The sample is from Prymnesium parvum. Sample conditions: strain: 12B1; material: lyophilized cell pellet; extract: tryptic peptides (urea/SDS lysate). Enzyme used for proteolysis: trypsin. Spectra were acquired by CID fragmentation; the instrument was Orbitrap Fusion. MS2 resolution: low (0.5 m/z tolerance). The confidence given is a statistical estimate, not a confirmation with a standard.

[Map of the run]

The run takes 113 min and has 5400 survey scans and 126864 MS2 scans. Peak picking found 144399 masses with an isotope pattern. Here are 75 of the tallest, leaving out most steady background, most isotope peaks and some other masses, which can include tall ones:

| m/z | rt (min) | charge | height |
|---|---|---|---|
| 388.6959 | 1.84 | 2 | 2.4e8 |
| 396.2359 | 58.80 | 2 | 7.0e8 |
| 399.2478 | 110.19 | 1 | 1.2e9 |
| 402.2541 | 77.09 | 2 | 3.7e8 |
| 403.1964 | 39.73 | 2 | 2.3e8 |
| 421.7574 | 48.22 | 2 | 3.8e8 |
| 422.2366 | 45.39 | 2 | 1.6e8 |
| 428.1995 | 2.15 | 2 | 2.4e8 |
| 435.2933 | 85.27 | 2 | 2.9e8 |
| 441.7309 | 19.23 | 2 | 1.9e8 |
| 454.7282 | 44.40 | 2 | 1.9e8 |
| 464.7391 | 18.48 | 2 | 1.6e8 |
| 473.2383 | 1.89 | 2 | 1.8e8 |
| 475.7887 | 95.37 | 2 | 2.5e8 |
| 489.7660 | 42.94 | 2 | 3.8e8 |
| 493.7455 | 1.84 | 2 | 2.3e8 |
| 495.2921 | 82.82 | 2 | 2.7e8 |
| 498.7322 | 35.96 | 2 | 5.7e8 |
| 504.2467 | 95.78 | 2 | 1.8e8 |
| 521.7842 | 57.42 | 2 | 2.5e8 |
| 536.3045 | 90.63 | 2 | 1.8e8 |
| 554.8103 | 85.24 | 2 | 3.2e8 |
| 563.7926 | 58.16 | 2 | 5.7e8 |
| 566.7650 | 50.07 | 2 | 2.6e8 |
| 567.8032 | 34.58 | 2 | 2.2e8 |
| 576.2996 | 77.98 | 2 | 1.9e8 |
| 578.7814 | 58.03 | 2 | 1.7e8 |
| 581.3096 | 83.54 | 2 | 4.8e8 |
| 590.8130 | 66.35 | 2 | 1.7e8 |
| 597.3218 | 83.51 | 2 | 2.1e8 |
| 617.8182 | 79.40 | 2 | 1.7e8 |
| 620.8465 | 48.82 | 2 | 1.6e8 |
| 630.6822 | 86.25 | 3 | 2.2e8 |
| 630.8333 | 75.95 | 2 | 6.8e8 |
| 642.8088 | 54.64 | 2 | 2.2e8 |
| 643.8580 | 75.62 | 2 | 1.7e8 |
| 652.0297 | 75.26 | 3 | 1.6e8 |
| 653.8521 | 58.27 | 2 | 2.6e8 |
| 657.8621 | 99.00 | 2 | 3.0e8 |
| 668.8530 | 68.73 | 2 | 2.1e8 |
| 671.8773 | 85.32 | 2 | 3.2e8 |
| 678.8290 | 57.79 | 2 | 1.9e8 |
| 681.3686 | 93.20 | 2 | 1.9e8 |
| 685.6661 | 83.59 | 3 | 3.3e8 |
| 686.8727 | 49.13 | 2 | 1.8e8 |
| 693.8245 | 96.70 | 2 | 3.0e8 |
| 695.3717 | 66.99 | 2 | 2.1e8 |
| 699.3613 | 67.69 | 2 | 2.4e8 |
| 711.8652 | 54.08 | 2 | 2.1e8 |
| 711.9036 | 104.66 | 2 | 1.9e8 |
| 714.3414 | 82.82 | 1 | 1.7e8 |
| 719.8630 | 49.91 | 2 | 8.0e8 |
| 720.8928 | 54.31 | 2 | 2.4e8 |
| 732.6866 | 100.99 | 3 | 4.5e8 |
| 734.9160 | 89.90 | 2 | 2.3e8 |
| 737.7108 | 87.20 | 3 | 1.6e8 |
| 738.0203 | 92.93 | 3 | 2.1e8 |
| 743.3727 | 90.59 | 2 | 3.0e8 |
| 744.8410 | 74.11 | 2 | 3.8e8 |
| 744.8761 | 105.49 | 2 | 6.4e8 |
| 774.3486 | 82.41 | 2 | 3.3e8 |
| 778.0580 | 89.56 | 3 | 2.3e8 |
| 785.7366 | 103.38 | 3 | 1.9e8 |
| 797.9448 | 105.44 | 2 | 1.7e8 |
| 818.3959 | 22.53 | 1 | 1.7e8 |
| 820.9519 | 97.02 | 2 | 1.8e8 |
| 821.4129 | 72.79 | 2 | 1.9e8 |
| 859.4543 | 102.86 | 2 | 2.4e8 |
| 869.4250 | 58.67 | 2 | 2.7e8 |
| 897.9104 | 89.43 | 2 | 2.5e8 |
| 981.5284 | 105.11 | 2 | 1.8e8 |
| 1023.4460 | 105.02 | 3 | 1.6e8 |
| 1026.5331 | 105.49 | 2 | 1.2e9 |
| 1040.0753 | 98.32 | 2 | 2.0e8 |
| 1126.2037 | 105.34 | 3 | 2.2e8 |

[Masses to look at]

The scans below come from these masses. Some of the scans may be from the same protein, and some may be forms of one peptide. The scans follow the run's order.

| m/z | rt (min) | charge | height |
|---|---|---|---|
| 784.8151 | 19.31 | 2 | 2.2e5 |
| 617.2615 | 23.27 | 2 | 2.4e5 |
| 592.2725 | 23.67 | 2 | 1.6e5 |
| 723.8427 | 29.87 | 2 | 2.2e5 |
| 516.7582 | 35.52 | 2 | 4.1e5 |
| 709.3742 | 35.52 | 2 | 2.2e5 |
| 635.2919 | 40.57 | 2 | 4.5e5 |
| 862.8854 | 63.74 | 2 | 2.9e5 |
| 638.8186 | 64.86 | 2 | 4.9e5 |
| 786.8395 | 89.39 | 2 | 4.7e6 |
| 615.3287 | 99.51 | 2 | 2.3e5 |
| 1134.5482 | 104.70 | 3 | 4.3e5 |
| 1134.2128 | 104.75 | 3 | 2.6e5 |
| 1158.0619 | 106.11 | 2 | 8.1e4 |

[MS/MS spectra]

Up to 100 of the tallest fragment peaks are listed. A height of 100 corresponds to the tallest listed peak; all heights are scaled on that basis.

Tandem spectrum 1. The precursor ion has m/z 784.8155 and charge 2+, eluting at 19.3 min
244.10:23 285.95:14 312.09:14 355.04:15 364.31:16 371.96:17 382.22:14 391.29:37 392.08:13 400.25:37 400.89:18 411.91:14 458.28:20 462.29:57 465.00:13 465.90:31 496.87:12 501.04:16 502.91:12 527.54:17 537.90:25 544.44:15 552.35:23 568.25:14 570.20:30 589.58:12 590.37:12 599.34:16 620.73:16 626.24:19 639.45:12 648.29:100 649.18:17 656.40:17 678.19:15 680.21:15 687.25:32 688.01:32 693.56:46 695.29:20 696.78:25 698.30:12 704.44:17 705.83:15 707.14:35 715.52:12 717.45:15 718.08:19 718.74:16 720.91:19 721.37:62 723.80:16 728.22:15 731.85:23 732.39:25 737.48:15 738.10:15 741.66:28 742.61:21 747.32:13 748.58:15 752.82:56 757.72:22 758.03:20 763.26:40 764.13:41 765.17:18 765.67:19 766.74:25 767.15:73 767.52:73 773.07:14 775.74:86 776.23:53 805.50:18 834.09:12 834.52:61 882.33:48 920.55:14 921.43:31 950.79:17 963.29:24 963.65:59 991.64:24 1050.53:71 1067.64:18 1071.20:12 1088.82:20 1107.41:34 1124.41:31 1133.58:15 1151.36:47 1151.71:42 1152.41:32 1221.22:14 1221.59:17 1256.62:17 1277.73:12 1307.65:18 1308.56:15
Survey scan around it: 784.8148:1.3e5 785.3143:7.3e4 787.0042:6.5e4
Candidates:
1) SADGSTSEADGEAESR, probability 0.99
Source protein: Uncharacterized protein (AB1Y20_011092, A0AB34INZ8)
Peak identities: {"y3": 391.29, "b5-18": 400.25, "y4": 462.29, "y6": 648.29, "y6 13C": 649.18, "y14^2": 705.83, "y15^2": 741.66, "y7": 763.26, "precursor-18^2": 775.74, "y8": 834.52, "b10": 921.43, "y9": 963.65, "y10": 1050.53, "b12": 1107.41, "y11-18": 1133.58, "y11": 1151.36, "y12-17": 1221.59, "b14": 1307.65, "b14 13C": 1308.56}

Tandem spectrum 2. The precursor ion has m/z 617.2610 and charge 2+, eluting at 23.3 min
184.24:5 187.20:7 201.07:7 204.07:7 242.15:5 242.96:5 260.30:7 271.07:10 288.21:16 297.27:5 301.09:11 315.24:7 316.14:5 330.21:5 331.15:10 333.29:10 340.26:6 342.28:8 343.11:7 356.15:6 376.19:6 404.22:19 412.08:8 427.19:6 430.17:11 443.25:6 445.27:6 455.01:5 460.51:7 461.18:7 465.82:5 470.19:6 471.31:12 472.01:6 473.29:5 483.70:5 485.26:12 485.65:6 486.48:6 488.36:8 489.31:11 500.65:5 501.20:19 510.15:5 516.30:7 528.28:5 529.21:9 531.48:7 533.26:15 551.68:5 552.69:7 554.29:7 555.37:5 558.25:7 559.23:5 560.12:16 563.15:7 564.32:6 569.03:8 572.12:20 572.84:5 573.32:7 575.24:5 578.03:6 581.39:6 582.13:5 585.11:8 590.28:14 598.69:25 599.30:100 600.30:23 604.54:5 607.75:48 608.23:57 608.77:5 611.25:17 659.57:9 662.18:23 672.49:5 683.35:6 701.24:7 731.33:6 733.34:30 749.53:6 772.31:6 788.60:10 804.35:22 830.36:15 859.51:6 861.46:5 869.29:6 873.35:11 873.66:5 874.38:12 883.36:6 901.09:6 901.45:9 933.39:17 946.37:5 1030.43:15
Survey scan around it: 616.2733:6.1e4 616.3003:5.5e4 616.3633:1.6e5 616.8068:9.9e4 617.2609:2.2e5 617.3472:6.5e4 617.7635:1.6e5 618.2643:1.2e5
Candidates:
1) GGGEEAAEEAEGK, probability 0.99
Source protein: Protein kinase domain-containing protein (AB1Y20_014280, A0AB34IFU7)
Peak identities: {"y2": 204.07, "b4": 301.09, "y3": 333.29, "y4": 404.22, "b5-18": 412.08, "b5": 430.17, "b6": 501.20, "y5": 533.26, "b7-18": 554.29, "b7": 572.12, "precursor-18^2": 608.23, "y6": 662.18, "b8-18": 683.35, "b8": 701.24, "y7": 733.34, "y8": 804.35, "b9": 830.36, "a10": 873.35, "b10-18": 883.36, "b10": 901.45, "y9": 933.39, "b11": 1030.43}

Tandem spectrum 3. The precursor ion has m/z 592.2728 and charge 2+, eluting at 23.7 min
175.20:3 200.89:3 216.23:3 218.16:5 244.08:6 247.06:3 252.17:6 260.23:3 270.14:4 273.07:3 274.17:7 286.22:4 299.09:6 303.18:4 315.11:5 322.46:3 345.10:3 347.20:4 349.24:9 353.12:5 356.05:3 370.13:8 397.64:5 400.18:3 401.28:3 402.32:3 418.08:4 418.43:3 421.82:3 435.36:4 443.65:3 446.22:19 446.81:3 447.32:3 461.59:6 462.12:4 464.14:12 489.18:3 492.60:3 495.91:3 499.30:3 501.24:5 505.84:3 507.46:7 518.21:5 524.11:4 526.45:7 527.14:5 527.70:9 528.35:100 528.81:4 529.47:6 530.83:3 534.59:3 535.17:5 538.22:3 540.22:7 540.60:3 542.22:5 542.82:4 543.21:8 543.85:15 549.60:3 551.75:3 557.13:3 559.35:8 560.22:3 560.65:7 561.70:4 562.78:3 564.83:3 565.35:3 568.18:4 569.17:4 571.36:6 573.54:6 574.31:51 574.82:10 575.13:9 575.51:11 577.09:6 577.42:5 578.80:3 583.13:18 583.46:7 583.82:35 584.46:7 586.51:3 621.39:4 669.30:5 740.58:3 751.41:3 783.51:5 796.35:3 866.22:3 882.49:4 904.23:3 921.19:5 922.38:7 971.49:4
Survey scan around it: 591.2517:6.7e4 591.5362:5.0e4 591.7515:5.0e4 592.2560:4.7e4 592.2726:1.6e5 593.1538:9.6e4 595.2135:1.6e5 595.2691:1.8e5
Candidates: not identified

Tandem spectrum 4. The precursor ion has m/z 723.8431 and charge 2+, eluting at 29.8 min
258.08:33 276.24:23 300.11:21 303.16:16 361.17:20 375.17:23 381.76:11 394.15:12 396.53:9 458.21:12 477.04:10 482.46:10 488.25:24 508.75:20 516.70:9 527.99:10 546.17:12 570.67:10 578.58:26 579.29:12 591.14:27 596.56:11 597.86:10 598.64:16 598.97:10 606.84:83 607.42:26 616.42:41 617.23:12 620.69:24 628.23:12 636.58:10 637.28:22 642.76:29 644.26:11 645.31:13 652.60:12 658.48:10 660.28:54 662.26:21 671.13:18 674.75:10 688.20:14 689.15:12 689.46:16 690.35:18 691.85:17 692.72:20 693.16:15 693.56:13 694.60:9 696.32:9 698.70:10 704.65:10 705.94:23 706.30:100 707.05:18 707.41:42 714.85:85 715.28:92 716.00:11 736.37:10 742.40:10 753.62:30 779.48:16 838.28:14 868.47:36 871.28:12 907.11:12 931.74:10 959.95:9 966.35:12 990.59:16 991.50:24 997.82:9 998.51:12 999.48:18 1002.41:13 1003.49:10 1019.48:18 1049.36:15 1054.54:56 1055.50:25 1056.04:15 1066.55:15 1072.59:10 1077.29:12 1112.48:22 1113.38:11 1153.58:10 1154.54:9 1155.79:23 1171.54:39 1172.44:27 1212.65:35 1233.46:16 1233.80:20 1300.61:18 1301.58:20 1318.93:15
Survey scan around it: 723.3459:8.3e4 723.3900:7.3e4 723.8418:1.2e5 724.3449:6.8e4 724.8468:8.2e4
Candidates:
1) YAGTGEDHQLVEK, probability 0.99
Source protein: Uncharacterized protein (AB1Y20_002159, A0AB34JAX2)
Peak identities: {"y2": 276.24, "b4-18 or y3": 375.17, "y4": 488.25, "b6": 579.29, "y11^2": 606.84, "y5": 616.42, "y5 13C": 617.23, "precursor-18^2": 715.28, "y6-17": 736.37, "y7": 868.47, "y9": 1054.54, "b10": 1072.59, "b11-18": 1153.58, "b11": 1171.54, "b11 13C": 1172.44, "y11": 1212.65, "b12": 1300.61}

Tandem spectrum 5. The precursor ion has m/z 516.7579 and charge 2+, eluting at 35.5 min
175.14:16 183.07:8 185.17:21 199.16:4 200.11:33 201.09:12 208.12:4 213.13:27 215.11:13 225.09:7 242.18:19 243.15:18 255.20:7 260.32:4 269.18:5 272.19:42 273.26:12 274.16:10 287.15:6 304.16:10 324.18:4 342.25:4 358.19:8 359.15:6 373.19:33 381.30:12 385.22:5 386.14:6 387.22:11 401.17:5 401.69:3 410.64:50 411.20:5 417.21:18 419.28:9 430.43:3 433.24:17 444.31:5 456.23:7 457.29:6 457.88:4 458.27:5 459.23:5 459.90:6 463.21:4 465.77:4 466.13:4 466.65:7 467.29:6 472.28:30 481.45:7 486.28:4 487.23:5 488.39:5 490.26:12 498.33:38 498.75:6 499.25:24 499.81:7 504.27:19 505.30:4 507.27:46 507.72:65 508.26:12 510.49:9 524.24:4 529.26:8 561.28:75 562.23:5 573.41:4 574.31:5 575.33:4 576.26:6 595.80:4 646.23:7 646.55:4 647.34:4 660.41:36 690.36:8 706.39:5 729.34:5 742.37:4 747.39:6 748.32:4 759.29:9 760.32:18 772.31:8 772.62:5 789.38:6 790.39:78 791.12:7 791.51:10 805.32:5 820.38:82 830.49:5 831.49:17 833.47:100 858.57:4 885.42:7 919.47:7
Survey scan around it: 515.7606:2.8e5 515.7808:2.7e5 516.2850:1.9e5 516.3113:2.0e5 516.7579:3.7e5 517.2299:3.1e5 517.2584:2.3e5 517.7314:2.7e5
Candidates:
1) LVC[+57.0215]VGAEER, probability 0.99
Source protein: Glutathione reductase (AB1Y20_003458, A0AB34JD24)
Peak identities: {"y1": 175.14, "a2": 185.17, "b2": 213.13, "y2-17": 287.15, "y2": 304.16, "b3": 373.19, "y7^2": 410.64, "y3": 433.24, "a4": 444.31, "b4": 472.28, "y4-18": 486.28, "y4-17": 487.23, "y4": 504.27, "y4 13C": 505.30, "precursor-18^2": 507.72, "b5": 529.26, "y5": 561.28, "y5 13C": 562.23, "y6": 660.41, "b7": 729.34, "y7": 820.38, "b8": 858.57, "y8": 919.47}

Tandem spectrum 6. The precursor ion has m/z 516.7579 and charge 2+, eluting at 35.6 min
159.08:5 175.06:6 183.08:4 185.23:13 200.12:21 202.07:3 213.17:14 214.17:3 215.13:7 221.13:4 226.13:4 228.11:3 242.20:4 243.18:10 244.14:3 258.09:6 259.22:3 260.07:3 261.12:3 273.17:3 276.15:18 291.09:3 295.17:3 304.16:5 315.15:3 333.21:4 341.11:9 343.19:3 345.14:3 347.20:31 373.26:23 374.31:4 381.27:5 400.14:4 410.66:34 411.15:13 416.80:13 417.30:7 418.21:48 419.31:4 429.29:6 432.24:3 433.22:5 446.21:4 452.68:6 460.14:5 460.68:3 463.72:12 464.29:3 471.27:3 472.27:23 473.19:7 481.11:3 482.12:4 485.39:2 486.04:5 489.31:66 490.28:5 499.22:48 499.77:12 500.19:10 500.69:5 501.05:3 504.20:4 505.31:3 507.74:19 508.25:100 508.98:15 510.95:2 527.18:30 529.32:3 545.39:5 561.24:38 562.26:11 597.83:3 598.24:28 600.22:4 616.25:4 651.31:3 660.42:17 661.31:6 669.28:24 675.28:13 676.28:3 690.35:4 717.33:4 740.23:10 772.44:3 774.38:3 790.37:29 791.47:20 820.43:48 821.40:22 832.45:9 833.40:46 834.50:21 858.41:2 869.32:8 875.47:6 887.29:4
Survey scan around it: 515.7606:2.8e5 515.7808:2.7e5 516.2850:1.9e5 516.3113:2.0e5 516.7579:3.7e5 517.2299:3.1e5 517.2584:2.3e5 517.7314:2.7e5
The same precursor as scan 5 and at about the same time. The peaks in common include that scan's y1, y2, y3, y4, y5, y6, y7 and y7^2.
Candidates:
1) LVC[+57.0215]VGAEER, probability 0.99
Source protein: Glutathione reductase (AB1Y20_003458, A0AB34JD24)
Peak identities: {"y1": 175.06, "a2": 185.23, "b2": 213.17, "y2": 304.16, "a3": 345.14, "b3": 373.26, "b3 13C": 374.31, "y7^2": 410.66, "y3": 433.22, "b4": 472.27, "b4 13C": 473.19, "y4": 504.20, "precursor-18^2": 508.25, "b5": 529.32, "y5": 561.24, "y5 13C": 562.26, "y6": 660.42, "y6 13C": 661.31, "y7": 820.43, "y7 13C": 821.40, "b8": 858.41}

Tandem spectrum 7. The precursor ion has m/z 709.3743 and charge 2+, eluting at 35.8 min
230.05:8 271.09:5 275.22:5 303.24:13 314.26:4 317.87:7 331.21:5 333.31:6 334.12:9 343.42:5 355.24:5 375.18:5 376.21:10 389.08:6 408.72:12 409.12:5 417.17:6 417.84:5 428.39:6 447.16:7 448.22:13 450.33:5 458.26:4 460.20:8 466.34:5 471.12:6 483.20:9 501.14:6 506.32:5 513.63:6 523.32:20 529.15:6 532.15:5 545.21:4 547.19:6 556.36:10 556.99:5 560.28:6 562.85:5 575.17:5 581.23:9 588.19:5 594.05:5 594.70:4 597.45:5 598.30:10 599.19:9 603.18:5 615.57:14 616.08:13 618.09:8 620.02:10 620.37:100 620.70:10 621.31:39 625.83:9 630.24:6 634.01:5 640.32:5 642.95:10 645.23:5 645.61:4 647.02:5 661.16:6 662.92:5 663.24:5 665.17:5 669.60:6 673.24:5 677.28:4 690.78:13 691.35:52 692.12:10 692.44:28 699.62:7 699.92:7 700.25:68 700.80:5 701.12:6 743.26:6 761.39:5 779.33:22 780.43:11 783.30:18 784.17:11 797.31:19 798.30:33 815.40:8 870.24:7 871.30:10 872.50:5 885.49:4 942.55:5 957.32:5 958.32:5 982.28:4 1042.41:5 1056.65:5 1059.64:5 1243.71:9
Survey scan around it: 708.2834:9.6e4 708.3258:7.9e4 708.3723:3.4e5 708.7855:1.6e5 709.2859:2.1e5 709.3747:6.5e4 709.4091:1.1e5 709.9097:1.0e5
Candidates: no reliable match

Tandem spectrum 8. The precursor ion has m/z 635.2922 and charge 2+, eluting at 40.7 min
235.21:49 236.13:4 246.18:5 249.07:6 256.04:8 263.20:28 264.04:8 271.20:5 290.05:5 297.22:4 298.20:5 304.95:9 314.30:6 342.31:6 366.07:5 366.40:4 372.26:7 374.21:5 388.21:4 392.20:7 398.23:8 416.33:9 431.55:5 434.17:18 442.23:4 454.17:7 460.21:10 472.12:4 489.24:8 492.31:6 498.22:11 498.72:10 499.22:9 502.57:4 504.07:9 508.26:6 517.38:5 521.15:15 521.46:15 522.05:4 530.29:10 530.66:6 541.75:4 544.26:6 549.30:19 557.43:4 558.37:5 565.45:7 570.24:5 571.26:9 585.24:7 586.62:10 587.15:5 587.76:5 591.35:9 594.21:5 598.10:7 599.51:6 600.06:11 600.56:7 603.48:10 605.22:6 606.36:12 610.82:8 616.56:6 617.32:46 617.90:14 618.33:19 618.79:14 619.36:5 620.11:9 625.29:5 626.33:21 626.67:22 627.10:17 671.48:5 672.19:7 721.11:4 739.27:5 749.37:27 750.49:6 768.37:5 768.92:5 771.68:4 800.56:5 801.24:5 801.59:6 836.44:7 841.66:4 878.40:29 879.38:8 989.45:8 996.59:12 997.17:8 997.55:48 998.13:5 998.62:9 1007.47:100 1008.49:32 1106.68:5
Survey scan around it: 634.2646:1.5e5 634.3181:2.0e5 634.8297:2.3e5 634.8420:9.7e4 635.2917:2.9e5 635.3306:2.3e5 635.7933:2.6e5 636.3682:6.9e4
Candidates:
1) YVEEISDESAK, probability 0.99
Source protein: PCI domain-containing protein (AB1Y20_006778, A0AB34J1A2)
Peak identities: {"a2": 235.21, "b2": 263.20, "b3-18": 374.21, "b3": 392.20, "y4": 434.17, "b4": 521.15, "y5": 549.30, "a5": 606.36, "precursor-18^2": 626.33, "y7": 749.37, "y7 13C": 750.49, "b7": 836.44, "y8": 878.40, "y8 13C": 879.38, "y9-18": 989.45, "y9": 1007.47, "y9 13C": 1008.49}

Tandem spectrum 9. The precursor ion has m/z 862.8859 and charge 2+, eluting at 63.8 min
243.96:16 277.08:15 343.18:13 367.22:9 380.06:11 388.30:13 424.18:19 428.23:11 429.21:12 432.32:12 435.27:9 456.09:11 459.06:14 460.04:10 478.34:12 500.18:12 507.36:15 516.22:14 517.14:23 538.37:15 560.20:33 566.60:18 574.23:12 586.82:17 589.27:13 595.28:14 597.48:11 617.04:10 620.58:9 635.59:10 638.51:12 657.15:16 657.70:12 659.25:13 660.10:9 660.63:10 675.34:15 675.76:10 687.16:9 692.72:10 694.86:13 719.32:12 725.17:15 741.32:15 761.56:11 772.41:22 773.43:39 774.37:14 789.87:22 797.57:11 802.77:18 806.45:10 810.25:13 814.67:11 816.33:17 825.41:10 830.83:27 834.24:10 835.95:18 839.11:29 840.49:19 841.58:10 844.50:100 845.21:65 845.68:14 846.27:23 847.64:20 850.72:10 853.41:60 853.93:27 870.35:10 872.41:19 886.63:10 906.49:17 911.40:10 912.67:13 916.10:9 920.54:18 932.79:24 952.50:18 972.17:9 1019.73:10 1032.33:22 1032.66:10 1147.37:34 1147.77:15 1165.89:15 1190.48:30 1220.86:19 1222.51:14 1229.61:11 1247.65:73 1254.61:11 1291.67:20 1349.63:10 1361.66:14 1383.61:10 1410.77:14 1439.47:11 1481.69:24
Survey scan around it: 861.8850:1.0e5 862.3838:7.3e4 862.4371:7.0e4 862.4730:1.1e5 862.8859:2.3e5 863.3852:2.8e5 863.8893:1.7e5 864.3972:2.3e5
Candidates:
1) EGAGYGGTC[+57.0215]VNVGC[+57.0215]VPK, probability 0.99
Source protein: Glutathione reductase (AB1Y20_003458, A0AB34JD24)
Peak identities: {"y2": 243.96, "y3": 343.18, "b5": 478.34, "y5": 560.20, "b7-18": 574.23, "y6": 659.25, "b8-18": 675.34, "y7": 773.43, "y7 13C": 774.37, "b9": 853.41, "precursor-18^2": 853.93, "y8": 872.41, "b10": 952.50, "y9": 1032.33, "b12-18": 1147.37, "y11": 1190.48, "b13": 1222.51, "y12": 1247.65, "y13": 1410.77, "b15": 1481.69}

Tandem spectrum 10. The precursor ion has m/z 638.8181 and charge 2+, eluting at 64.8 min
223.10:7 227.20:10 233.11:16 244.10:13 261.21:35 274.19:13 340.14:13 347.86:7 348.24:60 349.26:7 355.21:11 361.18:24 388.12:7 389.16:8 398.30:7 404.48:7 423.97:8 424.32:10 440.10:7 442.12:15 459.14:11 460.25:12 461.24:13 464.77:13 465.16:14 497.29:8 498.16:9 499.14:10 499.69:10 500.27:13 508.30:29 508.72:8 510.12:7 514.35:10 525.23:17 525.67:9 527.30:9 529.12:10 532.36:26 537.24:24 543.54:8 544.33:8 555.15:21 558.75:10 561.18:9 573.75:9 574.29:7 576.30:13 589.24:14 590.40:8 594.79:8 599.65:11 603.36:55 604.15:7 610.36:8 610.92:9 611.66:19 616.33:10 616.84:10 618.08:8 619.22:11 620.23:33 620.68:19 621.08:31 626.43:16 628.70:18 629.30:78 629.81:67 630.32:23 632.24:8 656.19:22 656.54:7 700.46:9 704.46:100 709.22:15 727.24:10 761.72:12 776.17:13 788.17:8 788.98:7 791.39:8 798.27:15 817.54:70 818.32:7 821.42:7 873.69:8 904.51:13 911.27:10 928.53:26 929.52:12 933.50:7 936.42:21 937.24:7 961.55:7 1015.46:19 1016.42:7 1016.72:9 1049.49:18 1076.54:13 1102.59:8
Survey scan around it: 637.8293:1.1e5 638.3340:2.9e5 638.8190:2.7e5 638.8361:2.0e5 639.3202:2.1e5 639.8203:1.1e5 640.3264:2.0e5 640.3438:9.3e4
Candidates:
1) EADGSLTAALSGGK, probability 0.99
Source protein: Glutathione reductase (AB1Y20_003458, A0AB34JD24)
Peak identities: {"y3": 261.21, "y4": 348.24, "b4-18": 355.21, "b5-18": 442.12, "b5": 460.25, "y5": 461.24, "y6-18": 514.35, "y6": 532.36, "y13^2": 574.29, "y7": 603.36, "precursor-18^2": 629.81, "y8": 704.46, "y9": 817.54, "y10": 904.51, "y11": 961.55, "y12": 1076.54}

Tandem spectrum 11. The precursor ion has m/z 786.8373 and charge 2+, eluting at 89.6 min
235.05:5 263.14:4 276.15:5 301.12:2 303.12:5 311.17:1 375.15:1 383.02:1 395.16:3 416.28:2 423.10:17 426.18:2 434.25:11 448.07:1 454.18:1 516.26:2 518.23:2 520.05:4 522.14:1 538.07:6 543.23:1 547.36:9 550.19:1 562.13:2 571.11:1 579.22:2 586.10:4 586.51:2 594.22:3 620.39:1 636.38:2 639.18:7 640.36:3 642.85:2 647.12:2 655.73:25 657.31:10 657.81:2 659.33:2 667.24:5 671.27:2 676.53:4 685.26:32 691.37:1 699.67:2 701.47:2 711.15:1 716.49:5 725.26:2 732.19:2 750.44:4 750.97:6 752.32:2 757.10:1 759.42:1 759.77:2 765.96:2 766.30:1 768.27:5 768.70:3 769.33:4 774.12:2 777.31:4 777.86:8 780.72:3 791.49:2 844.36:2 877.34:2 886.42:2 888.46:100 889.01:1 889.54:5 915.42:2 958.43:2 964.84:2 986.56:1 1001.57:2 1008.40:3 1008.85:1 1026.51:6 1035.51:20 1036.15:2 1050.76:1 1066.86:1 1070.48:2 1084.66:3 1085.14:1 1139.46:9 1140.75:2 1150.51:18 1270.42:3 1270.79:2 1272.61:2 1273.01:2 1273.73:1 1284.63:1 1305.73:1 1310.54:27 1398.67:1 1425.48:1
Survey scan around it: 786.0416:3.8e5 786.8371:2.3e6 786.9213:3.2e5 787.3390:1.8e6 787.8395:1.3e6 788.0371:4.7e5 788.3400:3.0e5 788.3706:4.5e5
Candidates: no peptide assigned

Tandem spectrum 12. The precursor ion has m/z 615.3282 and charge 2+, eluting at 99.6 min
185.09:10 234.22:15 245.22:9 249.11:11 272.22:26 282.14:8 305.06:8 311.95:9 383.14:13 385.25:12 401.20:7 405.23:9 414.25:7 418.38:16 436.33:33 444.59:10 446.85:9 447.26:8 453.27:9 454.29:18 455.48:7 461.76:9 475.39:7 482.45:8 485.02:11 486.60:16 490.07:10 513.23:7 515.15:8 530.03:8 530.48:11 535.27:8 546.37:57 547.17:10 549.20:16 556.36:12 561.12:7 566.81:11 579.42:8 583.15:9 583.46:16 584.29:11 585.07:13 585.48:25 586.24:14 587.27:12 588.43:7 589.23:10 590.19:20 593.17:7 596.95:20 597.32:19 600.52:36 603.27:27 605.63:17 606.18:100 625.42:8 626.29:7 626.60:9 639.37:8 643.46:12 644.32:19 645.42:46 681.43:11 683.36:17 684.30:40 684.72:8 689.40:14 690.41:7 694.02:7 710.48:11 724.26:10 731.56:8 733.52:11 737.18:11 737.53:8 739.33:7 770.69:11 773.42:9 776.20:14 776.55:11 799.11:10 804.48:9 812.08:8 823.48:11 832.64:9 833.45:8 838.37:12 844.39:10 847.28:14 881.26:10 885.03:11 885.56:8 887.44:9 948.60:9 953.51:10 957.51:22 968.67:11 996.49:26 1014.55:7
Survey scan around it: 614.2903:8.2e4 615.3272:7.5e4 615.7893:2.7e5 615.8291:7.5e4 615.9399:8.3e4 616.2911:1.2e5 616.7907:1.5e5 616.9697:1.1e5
Candidates:
1) [-17.0265]-QAVTAMVQLASK, probability 0.99
Source protein: PCI domain-containing protein (AB1Y20_006778, A0AB34J1A2)
Peak identities: {"y2": 234.22, "b3": 282.14, "y3": 305.06, "b4": 383.14, "y4-17": 401.20, "y4": 418.38, "b5-18": 436.33, "b5": 454.29, "b5 13C": 455.48, "y5": 546.37, "precursor-18^2": 606.18, "y6": 645.42, "b7": 684.30, "y7": 776.55, "y9": 948.60, "b10": 996.49}

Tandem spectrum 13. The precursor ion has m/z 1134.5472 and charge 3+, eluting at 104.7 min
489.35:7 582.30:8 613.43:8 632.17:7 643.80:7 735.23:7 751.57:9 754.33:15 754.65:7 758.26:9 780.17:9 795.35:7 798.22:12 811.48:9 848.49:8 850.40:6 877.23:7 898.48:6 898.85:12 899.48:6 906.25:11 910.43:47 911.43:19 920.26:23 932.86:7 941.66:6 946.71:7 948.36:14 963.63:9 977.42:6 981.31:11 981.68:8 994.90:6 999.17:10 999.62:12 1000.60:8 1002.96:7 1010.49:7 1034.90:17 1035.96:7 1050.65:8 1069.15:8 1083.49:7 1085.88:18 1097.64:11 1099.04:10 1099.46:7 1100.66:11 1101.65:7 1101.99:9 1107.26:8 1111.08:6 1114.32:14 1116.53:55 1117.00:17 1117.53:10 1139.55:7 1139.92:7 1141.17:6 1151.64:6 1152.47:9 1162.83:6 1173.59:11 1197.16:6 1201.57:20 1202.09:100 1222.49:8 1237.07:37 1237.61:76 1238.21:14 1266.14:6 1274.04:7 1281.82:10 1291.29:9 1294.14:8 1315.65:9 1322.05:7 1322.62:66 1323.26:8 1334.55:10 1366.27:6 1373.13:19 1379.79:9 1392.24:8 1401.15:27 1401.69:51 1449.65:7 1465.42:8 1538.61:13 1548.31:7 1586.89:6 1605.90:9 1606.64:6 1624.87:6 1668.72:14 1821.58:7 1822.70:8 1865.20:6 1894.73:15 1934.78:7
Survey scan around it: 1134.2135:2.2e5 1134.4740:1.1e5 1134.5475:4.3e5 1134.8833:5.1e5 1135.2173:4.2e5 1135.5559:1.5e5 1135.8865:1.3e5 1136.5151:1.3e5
Candidates:
1) VDEQQGTGIAGLYC[+57.0215]LGDASSSGHELTPVAIAAGR selected as M+1, probability 0.90
Source protein: Glutathione reductase (AB1Y20_003458, A0AB34JD24)
Peak identities: {"b5-18": 582.30, "y8": 754.33, "b7": 758.26, "y19^2": 898.85, "b9-18": 910.43, "b10": 999.62, "b10 13C": 1000.60, "b20-18^2": 1002.96, "y21^2": 1034.90, "y11": 1097.64, "y22^2": 1116.53, "b12-18": 1151.64, "b23^2 or b12-17": 1152.47, "y24^2": 1201.57, "y25^2": 1237.61, "y26^2": 1294.14, "y27^2": 1322.62, "y29-18^2": 1392.24, "y29^2": 1401.69, "y30^2": 1465.42, "b15": 1605.90}

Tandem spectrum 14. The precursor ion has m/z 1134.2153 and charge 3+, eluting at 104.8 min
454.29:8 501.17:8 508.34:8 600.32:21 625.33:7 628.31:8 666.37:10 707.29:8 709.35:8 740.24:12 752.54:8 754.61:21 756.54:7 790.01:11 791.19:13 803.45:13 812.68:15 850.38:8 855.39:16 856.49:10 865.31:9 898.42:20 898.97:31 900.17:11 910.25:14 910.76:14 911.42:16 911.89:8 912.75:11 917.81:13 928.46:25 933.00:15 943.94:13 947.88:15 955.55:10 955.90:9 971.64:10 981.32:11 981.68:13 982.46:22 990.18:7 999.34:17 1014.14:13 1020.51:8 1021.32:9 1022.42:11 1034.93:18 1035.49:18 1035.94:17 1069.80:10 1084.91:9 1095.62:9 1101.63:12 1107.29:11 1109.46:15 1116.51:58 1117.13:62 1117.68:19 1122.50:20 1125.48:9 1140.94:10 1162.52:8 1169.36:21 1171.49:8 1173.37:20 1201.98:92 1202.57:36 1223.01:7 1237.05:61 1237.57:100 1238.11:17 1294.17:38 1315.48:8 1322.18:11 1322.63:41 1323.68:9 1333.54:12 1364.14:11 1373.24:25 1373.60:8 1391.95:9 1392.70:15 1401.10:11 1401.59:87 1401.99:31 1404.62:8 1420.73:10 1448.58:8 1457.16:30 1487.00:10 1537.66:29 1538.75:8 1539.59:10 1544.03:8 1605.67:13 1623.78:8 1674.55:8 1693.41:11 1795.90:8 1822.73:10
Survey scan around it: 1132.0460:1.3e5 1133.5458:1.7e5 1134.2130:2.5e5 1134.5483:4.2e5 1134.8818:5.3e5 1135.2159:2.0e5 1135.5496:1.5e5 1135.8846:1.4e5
Candidates:
1) VDEQQGTGIAGLYC[+57.0215]LGDASSSGHELTPVAIAAGR, probability 0.90
Source protein: Glutathione reductase (AB1Y20_003458, A0AB34JD24)
Peak identities: {"b4-18": 454.29, "b5": 600.32, "y8": 754.61, "y17^2": 812.68, "y9": 855.39, "y9 13C": 856.49, "y19^2": 898.42, "b9-17": 911.42, "b9": 928.46, "b10-17": 982.46, "b10": 999.34, "y21^2": 1034.93, "y22^2": 1116.51, "y23^2": 1173.37, "y24^2": 1201.98, "y25^2": 1237.57, "y27^2": 1322.63, "y29^2": 1401.59, "b15": 1605.67, "y17": 1623.78, "y19": 1795.90}

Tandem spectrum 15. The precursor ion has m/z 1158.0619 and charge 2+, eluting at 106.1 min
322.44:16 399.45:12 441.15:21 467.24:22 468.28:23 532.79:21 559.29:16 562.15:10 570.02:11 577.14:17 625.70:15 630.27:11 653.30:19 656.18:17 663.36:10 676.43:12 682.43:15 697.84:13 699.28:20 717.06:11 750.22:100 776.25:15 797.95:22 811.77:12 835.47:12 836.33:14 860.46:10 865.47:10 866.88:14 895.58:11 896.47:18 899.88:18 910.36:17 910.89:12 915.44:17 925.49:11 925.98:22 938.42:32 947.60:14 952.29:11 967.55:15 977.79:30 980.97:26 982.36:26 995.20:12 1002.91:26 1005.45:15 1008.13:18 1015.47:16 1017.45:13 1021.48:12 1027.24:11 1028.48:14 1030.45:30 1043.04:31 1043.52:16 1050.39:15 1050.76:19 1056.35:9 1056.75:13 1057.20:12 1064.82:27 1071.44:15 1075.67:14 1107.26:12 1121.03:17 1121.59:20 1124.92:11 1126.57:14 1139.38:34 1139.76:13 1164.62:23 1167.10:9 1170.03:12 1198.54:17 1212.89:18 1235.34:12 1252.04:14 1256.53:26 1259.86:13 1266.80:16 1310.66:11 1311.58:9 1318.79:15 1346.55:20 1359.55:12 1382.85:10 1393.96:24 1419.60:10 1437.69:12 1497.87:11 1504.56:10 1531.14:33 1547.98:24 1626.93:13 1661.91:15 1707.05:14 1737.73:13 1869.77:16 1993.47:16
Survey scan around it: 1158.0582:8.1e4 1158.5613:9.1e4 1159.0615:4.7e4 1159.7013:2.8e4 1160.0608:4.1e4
Candidates: no confident match

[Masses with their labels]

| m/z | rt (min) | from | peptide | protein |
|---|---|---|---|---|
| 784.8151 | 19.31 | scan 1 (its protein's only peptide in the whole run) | SADGSTSEADGEAESR | Uncharacterized protein (A0AB34INZ8) (rests on one peptide) |
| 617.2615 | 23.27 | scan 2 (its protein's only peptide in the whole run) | GGGEEAAEEAEGK | Protein kinase domain-containing protein (A0AB34IFU7) (rests on one peptide) |
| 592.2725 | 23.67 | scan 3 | unassigned | - |
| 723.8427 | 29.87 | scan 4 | YAGTGEDHQLVEK | Uncharacterized protein (A0AB34JAX2) |
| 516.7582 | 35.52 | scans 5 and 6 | LVC[+57.0215]VGAEER | Glutathione reductase (A0AB34JD24) |
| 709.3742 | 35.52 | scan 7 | unassigned | - |
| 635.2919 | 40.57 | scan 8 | YVEEISDESAK | PCI domain-containing protein (A0AB34J1A2) |
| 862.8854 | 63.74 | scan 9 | EGAGYGGTC[+57.0215]VNVGC[+57.0215]VPK | Glutathione reductase (A0AB34JD24) |
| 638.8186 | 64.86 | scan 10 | EADGSLTAALSGGK | Glutathione reductase (A0AB34JD24) |
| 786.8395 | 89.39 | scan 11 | unassigned | - |
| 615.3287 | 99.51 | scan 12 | [-17.0265]-QAVTAMVQLASK | PCI domain-containing protein (A0AB34J1A2) |
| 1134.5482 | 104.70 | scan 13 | VDEQQGTGIAGLYC[+57.0215]LGDASSSGHELTPVAIAAGR selected as M+1 | Glutathione reductase (A0AB34JD24) |
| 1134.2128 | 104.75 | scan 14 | VDEQQGTGIAGLYC[+57.0215]LGDASSSGHELTPVAIAAGR | Glutathione reductase (A0AB34JD24) |
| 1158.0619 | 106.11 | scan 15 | unassigned | - |

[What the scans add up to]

- Scans 5, 6, 9, 10, 13 and 14: 4 peptides of Glutathione reductase (AB1Y20_003458, A0AB34JD24). These scans cover residues 75-91, 278-291, 329-362 and 438-446 of its 524 residues.
- Scans 8 and 12: 2 peptides of PCI domain-containing protein (AB1Y20_006778, A0AB34J1A2). These scans cover residues 93-115 of its 442 residues.